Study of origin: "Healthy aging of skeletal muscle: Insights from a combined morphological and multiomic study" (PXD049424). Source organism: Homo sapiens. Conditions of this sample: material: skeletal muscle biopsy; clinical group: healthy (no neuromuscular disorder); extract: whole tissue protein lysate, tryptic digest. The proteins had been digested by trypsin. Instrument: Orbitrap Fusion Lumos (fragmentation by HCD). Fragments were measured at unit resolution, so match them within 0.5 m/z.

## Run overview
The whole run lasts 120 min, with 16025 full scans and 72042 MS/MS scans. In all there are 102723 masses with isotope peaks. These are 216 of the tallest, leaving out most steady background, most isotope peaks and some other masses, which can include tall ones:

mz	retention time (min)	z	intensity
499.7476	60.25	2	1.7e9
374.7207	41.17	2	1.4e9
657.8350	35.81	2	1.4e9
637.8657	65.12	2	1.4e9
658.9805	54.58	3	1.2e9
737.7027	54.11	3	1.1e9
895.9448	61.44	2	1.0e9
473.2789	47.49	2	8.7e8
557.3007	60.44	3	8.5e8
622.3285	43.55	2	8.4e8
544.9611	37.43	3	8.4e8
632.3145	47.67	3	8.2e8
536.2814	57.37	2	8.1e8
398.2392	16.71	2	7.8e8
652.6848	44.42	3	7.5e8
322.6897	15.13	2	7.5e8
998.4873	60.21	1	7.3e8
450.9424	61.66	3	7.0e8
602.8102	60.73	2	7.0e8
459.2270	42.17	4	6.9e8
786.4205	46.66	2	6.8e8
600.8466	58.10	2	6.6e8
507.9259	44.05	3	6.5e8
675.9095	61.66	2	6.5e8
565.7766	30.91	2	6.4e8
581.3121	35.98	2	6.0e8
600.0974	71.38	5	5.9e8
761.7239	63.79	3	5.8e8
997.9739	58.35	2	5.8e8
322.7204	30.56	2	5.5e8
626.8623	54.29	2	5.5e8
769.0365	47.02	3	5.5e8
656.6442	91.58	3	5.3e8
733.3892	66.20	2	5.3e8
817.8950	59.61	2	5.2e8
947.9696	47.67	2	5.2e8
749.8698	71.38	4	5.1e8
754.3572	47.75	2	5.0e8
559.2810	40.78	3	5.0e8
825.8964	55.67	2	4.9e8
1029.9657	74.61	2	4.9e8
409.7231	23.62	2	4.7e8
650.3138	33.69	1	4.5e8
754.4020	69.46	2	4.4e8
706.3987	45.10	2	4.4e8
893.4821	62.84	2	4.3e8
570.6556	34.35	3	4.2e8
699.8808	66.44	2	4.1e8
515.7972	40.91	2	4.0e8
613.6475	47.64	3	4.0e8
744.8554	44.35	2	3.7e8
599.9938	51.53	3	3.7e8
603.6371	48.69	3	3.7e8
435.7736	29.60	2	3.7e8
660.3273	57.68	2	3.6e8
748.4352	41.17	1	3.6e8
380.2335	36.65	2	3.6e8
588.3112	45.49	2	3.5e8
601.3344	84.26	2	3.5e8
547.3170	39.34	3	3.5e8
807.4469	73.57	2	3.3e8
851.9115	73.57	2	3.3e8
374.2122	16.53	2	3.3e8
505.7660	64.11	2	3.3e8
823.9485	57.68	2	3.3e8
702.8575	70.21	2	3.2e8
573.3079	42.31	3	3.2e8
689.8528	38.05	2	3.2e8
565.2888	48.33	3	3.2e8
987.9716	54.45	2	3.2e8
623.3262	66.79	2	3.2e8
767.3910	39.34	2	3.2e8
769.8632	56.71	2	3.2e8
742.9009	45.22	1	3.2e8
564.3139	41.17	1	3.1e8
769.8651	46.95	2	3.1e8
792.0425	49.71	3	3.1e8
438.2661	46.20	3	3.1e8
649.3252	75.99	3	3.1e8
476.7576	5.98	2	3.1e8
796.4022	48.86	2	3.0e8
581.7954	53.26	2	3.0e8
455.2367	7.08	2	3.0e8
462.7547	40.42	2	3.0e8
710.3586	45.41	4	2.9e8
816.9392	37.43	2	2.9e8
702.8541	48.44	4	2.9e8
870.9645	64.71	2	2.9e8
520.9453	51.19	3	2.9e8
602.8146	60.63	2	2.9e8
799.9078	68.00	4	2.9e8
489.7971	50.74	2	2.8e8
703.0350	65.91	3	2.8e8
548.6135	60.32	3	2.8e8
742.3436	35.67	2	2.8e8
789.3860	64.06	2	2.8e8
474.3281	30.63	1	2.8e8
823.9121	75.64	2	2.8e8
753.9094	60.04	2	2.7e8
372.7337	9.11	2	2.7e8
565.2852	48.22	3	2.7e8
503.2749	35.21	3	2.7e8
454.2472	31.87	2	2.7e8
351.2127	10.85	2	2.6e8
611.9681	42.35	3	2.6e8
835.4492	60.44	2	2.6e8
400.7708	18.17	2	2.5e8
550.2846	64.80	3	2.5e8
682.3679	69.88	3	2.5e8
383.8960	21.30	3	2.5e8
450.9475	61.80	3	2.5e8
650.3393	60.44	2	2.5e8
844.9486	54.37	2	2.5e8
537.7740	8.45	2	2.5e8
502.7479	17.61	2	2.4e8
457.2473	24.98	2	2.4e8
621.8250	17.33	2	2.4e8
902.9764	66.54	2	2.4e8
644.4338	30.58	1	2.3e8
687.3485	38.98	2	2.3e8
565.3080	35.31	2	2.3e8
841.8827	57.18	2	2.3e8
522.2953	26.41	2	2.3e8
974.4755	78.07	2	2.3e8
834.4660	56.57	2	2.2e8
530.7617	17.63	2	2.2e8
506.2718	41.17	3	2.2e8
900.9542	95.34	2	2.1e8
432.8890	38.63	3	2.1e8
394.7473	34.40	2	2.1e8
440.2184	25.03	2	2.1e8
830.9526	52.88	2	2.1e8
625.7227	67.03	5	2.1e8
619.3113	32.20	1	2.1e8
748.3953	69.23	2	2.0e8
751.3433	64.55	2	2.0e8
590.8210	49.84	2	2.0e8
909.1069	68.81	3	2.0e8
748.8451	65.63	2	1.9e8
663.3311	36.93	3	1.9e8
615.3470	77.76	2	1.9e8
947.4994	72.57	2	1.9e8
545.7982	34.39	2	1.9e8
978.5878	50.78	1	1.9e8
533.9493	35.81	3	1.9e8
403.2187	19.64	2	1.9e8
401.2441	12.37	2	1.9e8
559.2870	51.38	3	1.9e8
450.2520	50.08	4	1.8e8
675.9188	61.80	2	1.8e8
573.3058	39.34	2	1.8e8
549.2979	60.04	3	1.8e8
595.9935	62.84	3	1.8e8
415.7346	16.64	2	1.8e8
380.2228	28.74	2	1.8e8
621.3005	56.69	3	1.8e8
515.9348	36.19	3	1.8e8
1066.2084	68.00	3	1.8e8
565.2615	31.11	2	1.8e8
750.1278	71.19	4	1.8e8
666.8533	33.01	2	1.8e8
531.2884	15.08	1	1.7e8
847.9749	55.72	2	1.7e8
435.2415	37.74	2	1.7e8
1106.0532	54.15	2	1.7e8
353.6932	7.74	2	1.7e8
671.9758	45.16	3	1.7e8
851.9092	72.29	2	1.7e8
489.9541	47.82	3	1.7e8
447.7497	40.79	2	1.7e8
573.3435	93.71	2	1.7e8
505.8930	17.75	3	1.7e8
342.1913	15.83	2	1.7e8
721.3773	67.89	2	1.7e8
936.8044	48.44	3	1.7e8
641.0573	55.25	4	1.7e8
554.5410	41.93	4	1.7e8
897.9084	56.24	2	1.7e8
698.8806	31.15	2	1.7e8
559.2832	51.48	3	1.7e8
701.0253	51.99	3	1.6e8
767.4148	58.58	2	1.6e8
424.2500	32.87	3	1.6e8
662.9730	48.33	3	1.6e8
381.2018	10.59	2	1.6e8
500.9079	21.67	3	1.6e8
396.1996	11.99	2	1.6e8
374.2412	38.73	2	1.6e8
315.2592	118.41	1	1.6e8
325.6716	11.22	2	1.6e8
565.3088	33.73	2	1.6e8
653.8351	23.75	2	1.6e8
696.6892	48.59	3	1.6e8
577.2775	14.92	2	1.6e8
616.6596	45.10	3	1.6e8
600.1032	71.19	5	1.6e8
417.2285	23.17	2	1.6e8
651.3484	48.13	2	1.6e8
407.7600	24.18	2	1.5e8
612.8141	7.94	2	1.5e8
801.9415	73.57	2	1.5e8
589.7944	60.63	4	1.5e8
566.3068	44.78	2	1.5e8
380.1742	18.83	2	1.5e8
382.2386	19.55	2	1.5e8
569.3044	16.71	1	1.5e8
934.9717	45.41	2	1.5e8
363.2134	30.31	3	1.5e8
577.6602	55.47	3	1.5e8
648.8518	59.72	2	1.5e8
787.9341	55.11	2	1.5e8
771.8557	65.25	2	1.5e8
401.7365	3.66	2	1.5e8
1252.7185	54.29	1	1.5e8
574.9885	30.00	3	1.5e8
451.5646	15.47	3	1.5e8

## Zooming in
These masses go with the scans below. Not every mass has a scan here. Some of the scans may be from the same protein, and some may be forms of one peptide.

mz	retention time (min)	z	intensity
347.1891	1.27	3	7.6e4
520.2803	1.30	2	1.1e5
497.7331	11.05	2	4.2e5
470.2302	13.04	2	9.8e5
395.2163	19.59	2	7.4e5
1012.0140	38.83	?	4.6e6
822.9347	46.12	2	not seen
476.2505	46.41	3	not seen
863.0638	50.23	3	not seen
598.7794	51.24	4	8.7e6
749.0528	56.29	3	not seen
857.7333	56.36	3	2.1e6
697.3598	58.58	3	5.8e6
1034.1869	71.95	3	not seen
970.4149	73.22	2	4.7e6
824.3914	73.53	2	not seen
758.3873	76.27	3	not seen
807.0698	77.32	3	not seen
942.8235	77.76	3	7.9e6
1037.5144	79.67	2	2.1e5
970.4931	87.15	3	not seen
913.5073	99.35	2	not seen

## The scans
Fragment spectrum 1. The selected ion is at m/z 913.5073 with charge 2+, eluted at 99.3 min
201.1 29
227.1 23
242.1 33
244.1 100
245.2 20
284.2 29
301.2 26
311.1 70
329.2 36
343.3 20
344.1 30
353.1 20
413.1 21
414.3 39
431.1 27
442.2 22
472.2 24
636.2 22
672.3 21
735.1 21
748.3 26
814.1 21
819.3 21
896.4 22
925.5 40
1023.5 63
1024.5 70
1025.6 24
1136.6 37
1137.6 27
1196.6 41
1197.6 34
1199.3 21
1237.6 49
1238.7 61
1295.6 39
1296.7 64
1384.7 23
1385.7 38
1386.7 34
What it could be:
- LGASLFTIGFAIYEVPK 0.99
Fragment matches:
y2	244.1
y3	343.3
y4	472.2
y6	748.3
y7	819.3
y9	1023.5
y10	1136.6
y11	1237.6
y12	1384.7
b3	242.1
b4	329.2
b5	442.2
y2-NH3	227.1
b4-H2O	311.1
b7-H2O	672.3
a4	301.2
y10 13C	1137.6

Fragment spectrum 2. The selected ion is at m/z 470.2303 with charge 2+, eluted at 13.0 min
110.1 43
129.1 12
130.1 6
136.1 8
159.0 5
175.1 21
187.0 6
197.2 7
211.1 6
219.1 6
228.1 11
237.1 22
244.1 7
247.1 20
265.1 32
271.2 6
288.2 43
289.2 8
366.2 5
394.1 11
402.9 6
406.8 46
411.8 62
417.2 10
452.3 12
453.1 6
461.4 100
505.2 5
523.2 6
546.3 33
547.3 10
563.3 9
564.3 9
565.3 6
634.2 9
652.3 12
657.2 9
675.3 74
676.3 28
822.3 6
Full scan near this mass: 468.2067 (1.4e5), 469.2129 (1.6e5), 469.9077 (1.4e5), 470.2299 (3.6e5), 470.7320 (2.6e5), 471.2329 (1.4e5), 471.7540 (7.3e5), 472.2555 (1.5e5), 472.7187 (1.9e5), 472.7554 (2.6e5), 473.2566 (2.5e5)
What it could be:
- (fo)-VHEEEIR 0.90
Fragment matches:
y1	175.1
y2	288.2
y3	417.2
y4	546.3
y5	675.3
y6^2	406.8
b2	265.1
b3	394.1
b4	523.2
b5	652.3
y2-NH3	271.2
y5-H2O	657.2
b2-H2O	247.1
b4-H2O	505.2
b5-H2O	634.2
a2	237.1
a3	366.2
precursor-H2O^2	461.4
imm(H)	110.1
y4 13C	547.3
y5 13C	676.3

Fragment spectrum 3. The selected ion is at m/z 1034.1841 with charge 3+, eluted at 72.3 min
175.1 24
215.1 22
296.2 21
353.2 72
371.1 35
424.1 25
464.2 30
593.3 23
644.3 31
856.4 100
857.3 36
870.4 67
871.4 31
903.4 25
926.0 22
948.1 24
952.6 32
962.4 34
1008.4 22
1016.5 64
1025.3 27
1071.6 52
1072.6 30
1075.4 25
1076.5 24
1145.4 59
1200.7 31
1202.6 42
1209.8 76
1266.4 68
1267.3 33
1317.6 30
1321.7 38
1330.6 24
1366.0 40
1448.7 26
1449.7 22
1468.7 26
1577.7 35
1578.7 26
What it could be:
- ELQAQLQEQ(deam)QVQVEMDMSKPDLTAALR 0.15
- ELQAQLQ(deam)EQQVQVEMDMSKPDLTAALR 0.10
- ELQAQLQEQQVQ(deam)VEMDMSKPDLTAALR 0.05
- ELQAQLQEQQ(deam)VQVEMDMSKPDLTAALR 0.05
These differ only in where the modification sits.
Fragment matches (first sequence):
y1	175.1
y6	644.3
y8	856.4
y10	1071.6
y11	1202.6
y12	1317.6
y13	1448.7
y14	1577.7
y16^2	903.4
y17^2	952.6
y18^2	1016.5
y20^2	1145.4
y21^2	1209.8
y22^2	1266.4
y23^2	1330.6
y24^2	1366.0
b3	371.1
b3-H2O	353.2
b4-H2O	424.1
a2	215.1
y8 13C	857.3
y10 13C	1072.6
y13 13C	1449.7
y14 13C	1578.7

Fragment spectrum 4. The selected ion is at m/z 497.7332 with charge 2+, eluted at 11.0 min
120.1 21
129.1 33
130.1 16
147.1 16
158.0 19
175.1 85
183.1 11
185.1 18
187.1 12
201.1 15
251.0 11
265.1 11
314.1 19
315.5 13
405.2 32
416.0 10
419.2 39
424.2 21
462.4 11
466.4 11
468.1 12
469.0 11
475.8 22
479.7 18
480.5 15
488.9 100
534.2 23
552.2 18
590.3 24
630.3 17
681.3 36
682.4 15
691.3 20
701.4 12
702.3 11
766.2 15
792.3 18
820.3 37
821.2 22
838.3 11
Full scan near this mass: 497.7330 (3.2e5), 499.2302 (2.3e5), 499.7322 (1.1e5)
What it could be:
- (fo)-ERFETER 0.55
Fragment matches:
y1	175.1
y3	405.2
y4	534.2
y5	681.3
y6^2	419.2
b1	158.0
b2	314.1
b4	590.3
b5	691.3
b6	820.3
a6	792.3
precursor-H2O^2	488.9
imm(F)	120.1
y5 13C	682.4
b6 13C	821.2

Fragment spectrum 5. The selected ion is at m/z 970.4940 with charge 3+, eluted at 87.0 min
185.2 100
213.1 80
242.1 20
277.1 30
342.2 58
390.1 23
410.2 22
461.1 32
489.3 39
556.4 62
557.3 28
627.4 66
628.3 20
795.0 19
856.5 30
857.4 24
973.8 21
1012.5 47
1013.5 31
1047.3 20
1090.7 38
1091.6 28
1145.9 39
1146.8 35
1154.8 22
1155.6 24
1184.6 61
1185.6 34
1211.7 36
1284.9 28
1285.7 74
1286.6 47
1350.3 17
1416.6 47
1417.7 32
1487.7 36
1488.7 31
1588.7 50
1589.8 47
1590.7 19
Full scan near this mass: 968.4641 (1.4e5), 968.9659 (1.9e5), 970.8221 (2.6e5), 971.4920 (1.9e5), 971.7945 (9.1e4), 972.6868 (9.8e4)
What it could be:
- IVEFLQSFDEITAMTGDGVNDAPALKK 0.99
Fragment matches:
y5	556.4
y6	627.4
y8	856.5
y10	1012.5
y12	1184.6
y13	1285.7
y14	1416.6
y15	1487.7
y16	1588.7
y16^2	795.0
y19^2	973.8
y20^2	1047.3
y21^2	1090.7
y22^2	1154.8
y24^2	1284.9
b2	213.1
b3	342.2
b4	489.3
a2	185.2
y5 13C	557.3
y6 13C	628.3
y10 13C	1013.5
y12 13C	1185.6
y13 13C	1286.6
y14 13C	1417.7
y15 13C	1488.7
y16 13C	1589.8

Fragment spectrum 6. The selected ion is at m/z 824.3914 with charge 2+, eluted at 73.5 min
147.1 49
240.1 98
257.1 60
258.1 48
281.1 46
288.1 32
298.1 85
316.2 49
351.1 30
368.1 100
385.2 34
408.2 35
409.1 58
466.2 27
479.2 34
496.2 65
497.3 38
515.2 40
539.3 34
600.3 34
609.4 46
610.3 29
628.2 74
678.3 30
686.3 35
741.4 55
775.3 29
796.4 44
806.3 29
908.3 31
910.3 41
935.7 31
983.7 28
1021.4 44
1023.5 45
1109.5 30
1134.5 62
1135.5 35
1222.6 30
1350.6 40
What it could be:
- VSFYQLSHFLQC(triox)K 0.90
Fragment matches:
y1	147.1
y2	298.1
y4	539.3
y5	686.3
y7	910.3
y8	1023.5
y12^2	775.3
b9	1109.5
b10	1222.6
b11	1350.6
y3-H2O	408.2
y6-NH3	806.3
b3-H2O	316.2
b4-H2O	479.2

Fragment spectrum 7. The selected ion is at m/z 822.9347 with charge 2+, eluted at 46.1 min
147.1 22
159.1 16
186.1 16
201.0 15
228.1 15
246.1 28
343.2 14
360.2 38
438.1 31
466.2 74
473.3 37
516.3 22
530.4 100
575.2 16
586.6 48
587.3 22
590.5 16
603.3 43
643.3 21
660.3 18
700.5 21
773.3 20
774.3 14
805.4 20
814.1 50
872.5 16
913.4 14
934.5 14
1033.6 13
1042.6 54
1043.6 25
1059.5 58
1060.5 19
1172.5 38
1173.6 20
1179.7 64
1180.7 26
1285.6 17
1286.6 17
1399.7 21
What it could be:
- (fo)-NWHHGLSAQILNVK 0.85
Fragment matches:
y1	147.1
y2	246.1
y3	360.2
y4	473.3
y8	872.5
y10	1042.6
y11	1179.7
y11^2	590.5
b3	466.2
b4	603.3
b5	660.3
b6	773.3
b9	1059.5
b9^2	530.4
b10	1172.5
b11	1285.6
b12	1399.7
b12^2	700.5
y2-H2O	228.1
y3-NH3	343.2
b8-H2O	913.4
a3	438.1
a4	575.2
b5-NH3 or b11^2	643.3
precursor-H2O^2	814.1
imm(W)	159.1
y10 13C	1043.6
b9 13C	1060.5
b10 13C	1173.6
y11 13C	1180.7
b11 13C	1286.6

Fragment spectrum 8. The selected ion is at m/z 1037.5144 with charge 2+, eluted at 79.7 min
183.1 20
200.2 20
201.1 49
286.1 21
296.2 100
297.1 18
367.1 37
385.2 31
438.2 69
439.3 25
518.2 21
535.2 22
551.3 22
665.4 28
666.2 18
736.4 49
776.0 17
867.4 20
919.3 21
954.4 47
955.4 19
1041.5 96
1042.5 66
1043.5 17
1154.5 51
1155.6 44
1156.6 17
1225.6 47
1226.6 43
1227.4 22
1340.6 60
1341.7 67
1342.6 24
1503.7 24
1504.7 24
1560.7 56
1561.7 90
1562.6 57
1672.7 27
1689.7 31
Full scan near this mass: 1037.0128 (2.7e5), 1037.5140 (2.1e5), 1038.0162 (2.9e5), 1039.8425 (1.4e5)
What it could be:
- VTIAQ(deam)GYDALSSMANIAGYK 0.30
- VTIAQGYDALSSMANIAGYK via the M+1 peak 0.05
Fragment matches (first sequence):
y3	367.1
y4	438.2
y5	551.3
y6	665.4
y7	736.4
y8	867.4
y9	954.4
y10	1041.5
y11	1154.5
y12	1225.6
y13	1340.6
y14	1503.7
y15	1560.7
y16	1689.7
b2	201.1
b4	385.2
y16-NH3	1672.7
b2-H2O	183.1
b3-H2O	296.2
a3	286.1
y4 13C	439.3
y9 13C	955.4
y10 13C	1042.5
y11 13C	1155.6
y12 13C	1226.6
y14 13C	1504.7

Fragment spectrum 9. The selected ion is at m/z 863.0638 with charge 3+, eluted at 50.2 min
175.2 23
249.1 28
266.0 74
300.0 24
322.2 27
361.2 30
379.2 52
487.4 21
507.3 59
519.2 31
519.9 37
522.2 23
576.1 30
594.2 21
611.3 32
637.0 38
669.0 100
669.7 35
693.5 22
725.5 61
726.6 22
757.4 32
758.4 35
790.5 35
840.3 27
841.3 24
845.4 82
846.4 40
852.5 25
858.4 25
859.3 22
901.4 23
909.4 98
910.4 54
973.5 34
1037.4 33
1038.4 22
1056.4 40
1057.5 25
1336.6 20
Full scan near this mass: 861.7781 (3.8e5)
What it could be:
- HQIQSYTC(triox)EIDALKGTNDSLM(ox)R 0.85
Fragment matches:
y1	175.2
y2	322.2
y4	522.2
y7	852.5
y8	909.4
y9	1037.4
y9^2	519.2
y11^2	611.3
y12	1336.6
y12^2	669.0
y13^2	725.5
b2	266.0
b3	379.2
b4	507.3
b5	594.2
b6	757.4
b7	858.4
b2-NH3	249.1
b3-H2O	361.2
b7-H2O or b14^2	840.3
y8 13C	910.4
y9 13C	1038.4

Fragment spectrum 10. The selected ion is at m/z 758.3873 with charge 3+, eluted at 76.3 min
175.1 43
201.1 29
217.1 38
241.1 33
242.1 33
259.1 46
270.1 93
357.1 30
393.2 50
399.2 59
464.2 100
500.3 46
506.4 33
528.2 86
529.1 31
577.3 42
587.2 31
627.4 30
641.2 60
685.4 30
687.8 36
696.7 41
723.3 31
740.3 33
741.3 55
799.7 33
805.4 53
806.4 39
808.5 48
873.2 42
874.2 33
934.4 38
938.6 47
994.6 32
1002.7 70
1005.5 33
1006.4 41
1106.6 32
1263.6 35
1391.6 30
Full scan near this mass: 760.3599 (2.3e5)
What it could be:
- (fo)-LQEEIQLKEEAENNLAAFR 0.90
Fragment matches:
y1	175.1
y3	393.2
y4	464.2
y5	577.3
y7	805.4
y8	934.4
y9	1005.5
y11	1263.6
y12	1391.6
y12^2	696.7
y15^2	873.2
y17^2	1002.7
b2	270.1
b3	399.2
b4	528.2
b5	641.2
a2	242.1
b4 13C	529.1

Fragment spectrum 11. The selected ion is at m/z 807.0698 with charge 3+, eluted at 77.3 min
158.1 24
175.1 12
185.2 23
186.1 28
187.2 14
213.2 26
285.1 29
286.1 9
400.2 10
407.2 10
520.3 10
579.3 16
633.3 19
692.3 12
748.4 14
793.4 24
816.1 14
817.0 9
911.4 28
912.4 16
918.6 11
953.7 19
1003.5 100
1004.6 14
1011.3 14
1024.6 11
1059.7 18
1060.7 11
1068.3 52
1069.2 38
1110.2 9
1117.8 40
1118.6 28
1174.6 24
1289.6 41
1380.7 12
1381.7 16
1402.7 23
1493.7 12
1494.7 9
What it could be:
- NAVNDAGFHLNNQLYDIITMR 0.99
Fragment matches:
y1	175.1
y3	407.2
y4	520.3
y5	633.3
y6	748.4
y7	911.4
y8	1024.6
y11	1380.7
y12	1493.7
y13^2	816.1
y16^2	953.7
y17^2	1011.3
y18^2	1068.3
y19^2	1117.8
b2	186.1
b3	285.1
a2 or y1-NH3	158.1
y7 13C	912.4
y12 13C	1494.7

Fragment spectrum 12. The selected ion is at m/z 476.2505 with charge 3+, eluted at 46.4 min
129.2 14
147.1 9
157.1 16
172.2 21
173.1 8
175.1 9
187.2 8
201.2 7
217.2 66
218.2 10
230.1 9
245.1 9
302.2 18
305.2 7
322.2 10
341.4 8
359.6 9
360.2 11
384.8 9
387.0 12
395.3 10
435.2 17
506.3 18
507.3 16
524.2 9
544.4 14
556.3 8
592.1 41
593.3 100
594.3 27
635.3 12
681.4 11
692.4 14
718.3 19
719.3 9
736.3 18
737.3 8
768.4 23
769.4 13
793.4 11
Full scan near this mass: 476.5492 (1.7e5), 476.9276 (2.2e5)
What it could be:
- MIADDISHGLNLK 0.99
Fragment matches:
y1	147.1
y5	544.4
y6	681.4
y6^2	341.4
y7	768.4
y7^2	384.8
y10^2	556.3
y11^2	592.1
b2	245.1
y1-H2O	129.2
a2	217.2
y7 13C	769.4

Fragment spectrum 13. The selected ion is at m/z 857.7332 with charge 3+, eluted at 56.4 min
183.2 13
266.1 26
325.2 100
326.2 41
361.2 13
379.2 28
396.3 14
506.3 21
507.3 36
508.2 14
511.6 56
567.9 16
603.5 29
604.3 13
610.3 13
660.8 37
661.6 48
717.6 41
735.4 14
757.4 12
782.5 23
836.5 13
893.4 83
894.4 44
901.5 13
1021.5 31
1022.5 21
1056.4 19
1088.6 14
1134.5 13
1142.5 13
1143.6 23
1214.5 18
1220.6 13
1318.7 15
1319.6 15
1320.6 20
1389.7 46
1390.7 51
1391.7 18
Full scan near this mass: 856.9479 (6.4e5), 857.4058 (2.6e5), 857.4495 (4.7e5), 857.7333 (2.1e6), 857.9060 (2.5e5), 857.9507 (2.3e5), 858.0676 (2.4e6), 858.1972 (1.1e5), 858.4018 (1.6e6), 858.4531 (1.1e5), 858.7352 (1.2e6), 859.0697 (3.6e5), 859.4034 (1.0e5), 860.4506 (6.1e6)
Against scan 9, this peptide measures about 15.99 Da lighter. Recurring here: scan 9's b2, b3, b4 and b6. Shifted by that mass, divided by the ion's charge: scan 9's y4 to 506.3, y7 to 836.5, y8 to 893.4, y9 to 1021.5, y9^2 to 511.6.
What it could be:
- HQIQSYTC(triox)EIDALKGTNDSLMR 0.85
Fragment matches:
y4	506.3
y6	735.4
y7	836.5
y8	893.4
y9	1021.5
y9^2	511.6
y10	1134.5
y10^2	567.9
y11^2	603.5
y12	1320.6
y12^2	660.8
y13^2	717.6
b2	266.1
b3	379.2
b4	507.3
b6	757.4
b3-H2O	361.2
b4 13C	508.2
y8 13C	894.4
y9 13C	1022.5

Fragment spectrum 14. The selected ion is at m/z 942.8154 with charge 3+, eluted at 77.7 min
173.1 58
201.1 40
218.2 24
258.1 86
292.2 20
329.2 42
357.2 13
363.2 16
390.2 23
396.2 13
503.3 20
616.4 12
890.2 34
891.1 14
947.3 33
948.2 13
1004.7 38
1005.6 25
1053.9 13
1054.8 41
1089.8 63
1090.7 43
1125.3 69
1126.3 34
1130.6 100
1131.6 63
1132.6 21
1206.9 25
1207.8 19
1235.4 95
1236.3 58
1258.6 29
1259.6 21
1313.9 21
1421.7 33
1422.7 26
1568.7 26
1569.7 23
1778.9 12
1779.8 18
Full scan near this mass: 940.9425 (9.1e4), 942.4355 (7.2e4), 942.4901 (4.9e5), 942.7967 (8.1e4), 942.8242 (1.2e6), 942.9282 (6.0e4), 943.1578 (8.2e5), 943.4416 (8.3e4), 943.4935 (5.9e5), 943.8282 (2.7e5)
What it could be:
- SLGVGYAAVDN(deam)PIFYKPNTAMLLGDAK 0.55
- SLGVGYAAVDNPIFYKPN(deam)TAMLLGDAK 0.30
These differ only in where the modification sits.
Fragment matches (first sequence):
y2	218.2
y4	390.2
y5	503.3
y6	616.4
y11	1130.6
y13	1421.7
y16	1778.9
y16^2	890.2
y17^2	947.3
y19^2	1054.8
y20^2	1089.8
y21^2	1125.3
y22^2	1206.9
y23^2	1235.4
y25^2	1313.9
b2	201.1
b3	258.1
b4	357.2
b5-H2O	396.2
a2	173.1
a4	329.2
y18^2 or b19^2	1004.7
y12 or b13	1258.6
b15 or y14	1568.7
y11 13C	1131.6
y13 13C	1422.7

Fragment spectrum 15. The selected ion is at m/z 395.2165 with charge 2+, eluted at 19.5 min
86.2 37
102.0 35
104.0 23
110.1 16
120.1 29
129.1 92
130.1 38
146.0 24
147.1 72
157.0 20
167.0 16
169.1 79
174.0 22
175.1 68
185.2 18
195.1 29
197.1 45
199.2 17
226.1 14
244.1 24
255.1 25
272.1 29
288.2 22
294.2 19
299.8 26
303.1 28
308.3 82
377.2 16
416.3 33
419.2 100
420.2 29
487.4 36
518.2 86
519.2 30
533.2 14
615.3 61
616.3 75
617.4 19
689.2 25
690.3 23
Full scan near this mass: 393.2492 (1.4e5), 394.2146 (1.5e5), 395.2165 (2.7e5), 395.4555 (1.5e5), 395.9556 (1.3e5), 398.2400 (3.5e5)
What it could be:
- SSPVFPR 0.98
Fragment matches:
y1	175.1
y3	419.2
y5^2	308.3
a2	147.1
a3	244.1
b2-H2O or y1-H2O	157.0
y2-NH3 or b3-NH3	255.1
b3 or y2	272.1
y4 or b5	518.2
y5 or b6	615.3
imm(F)	120.1
y3 13C	420.2

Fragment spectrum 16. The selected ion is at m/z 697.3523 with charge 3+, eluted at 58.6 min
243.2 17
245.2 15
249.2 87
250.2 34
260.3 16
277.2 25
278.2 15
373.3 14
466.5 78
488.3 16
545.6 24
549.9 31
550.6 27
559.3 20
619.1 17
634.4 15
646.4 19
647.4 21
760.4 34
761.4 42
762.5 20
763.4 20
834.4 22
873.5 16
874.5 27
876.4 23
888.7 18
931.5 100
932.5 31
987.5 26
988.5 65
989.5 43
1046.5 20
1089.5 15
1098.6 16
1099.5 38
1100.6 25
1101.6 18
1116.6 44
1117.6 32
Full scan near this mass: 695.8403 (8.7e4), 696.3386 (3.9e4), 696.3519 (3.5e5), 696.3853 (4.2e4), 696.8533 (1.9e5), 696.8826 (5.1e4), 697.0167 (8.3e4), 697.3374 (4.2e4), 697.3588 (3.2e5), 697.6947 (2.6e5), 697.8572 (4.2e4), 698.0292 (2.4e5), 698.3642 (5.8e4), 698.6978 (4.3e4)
What it could be: none found

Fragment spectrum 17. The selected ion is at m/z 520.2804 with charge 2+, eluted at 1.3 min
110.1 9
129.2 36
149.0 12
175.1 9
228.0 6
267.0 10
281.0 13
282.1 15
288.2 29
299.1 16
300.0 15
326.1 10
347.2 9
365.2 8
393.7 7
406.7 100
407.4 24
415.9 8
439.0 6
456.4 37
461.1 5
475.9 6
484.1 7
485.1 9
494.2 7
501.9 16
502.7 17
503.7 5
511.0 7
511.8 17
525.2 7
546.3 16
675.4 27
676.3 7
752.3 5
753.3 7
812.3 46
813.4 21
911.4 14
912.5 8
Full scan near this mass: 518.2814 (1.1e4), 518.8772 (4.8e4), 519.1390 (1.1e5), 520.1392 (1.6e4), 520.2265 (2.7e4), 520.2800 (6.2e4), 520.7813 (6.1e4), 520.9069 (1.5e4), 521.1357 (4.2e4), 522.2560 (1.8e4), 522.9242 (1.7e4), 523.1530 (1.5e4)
Relative to scan 2, this peptide measures about 100.10 Da heavier. The peaks in common include that scan's y1, y2, y4, y5 and y6^2. Shifted by that mass: that scan's b2 to 365.2 (b3 here), b3 to 494.2 (b4 here), b5 to 752.3 (b6 here).
What it could be:
- KVHEEEIR 0.99
Fragment matches:
y1	175.1
y2	288.2
y4	546.3
y5	675.4
y6	812.3
y6^2	406.7
y7	911.4
y7^2	456.4
b2	228.0
b3	365.2
b4	494.2
b6	752.3
b3-H2O	347.2
imm(H)	110.1
y5 13C	676.3
y6 13C	813.4
y7 13C	912.5

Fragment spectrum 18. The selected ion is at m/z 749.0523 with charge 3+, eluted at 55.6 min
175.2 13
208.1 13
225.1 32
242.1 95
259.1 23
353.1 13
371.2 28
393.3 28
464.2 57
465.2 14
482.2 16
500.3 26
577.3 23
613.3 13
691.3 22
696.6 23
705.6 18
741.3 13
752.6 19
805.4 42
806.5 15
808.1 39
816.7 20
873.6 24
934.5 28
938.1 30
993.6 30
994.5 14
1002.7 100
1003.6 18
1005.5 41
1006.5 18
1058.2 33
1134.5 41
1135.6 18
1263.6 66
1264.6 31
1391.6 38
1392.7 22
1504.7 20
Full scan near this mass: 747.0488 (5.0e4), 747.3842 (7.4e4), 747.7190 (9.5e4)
Relative to scan 10, the neutral mass is about 28.01 Da lighter. The peaks in common include that scan's y7, y8, y9, y11, y12, y12^2, y15^2 and y17^2. Shifted by that mass: that scan's b2 to 242.1, b3 to 371.2, b4 to 500.3, b5 to 613.3.
What it could be:
- LQEEIQLKEEAENNLAAFR 0.99
Fragment matches:
y1	175.2
y3	393.3
y4	464.2
y5	577.3
y6	691.3
y7	805.4
y8	934.5
y9	1005.5
y10	1134.5
y11	1263.6
y12	1391.6
y12^2	696.6
y13	1504.7
y14^2	816.7
y15^2	873.6
y16^2	938.1
y17^2	1002.7
b2	242.1
b3	371.2
b4	500.3
b5	613.3
b6	741.3
y14-H2O^2	808.1
y17-H2O^2	993.6
b2-NH3	225.1
b3-H2O	353.1
b4-H2O	482.2
y4 13C	465.2
y7 13C	806.5
y9 13C	1006.5
y10 13C	1135.6
y11 13C	1264.6
y12 13C	1392.7

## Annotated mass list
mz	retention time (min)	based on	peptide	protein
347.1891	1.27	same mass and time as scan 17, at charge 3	KVHEEEIR	DES
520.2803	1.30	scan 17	KVHEEEIR	DES
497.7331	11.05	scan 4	(fo)-ERFETER (uncertain)	LDB3, if the peptide is right
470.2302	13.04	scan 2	(fo)-VHEEEIR	DES
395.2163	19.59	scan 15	SSPVFPR	DES
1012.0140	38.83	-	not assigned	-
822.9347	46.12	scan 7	(fo)-NWHHGLSAQILNVK	LDB3
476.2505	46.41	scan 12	MIADDISHGLNLK	AMPD1
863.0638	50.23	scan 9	HQIQSYTC(triox)EIDALKGTNDSLM(ox)R	DES
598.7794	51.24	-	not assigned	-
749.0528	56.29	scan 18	LQEEIQLKEEAENNLAAFR	DES
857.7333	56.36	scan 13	HQIQSYTC(triox)EIDALKGTNDSLMR	DES
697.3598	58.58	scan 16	not assigned	-
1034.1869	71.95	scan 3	ELQAQLQEQ(deam)QVQVEMDMSKPDLTAALR (only a guess)	DES, if the peptide is right
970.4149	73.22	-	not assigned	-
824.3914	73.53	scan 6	VSFYQLSHFLQC(triox)K	ATP2A2
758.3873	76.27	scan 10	(fo)-LQEEIQLKEEAENNLAAFR	DES
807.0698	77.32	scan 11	NAVNDAGFHLNNQLYDIITMR	CAPN3
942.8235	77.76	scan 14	SLGVGYAAVDN(deam)PIFYKPNTAMLLGDAK (site uncertain)	NNT
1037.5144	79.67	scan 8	VTIAQ(deam)GYDALSSMANIAGYK (only a guess)	NNT, if the peptide is right
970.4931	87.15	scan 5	IVEFLQSFDEITAMTGDGVNDAPALKK	ATP2A2
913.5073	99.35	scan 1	LGASLFTIGFAIYEVPK	CAPN3

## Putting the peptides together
- Scans 1 and 11: 2 peptides of Calpain-3 (CAPN3, P20807). These scans cover residues 495-511 and 749-769 of its 821 residues.
- Scans 2, 9, 10, 13, 15, 17 and 18: 5 peptides of Desmin (DES, P17661). These scans cover residues 31-37, 194-212, 241-248 and 326-347 of its 470 residues. Scan 3 may belong here too.
- Scans 5 and 6: 2 peptides of Sarcoplasmic/endoplasmic reticulum calcium ATPase 2 (ATP2A2, P16615). These scans cover residues 686-712 and 864-876 of its 1042 residues.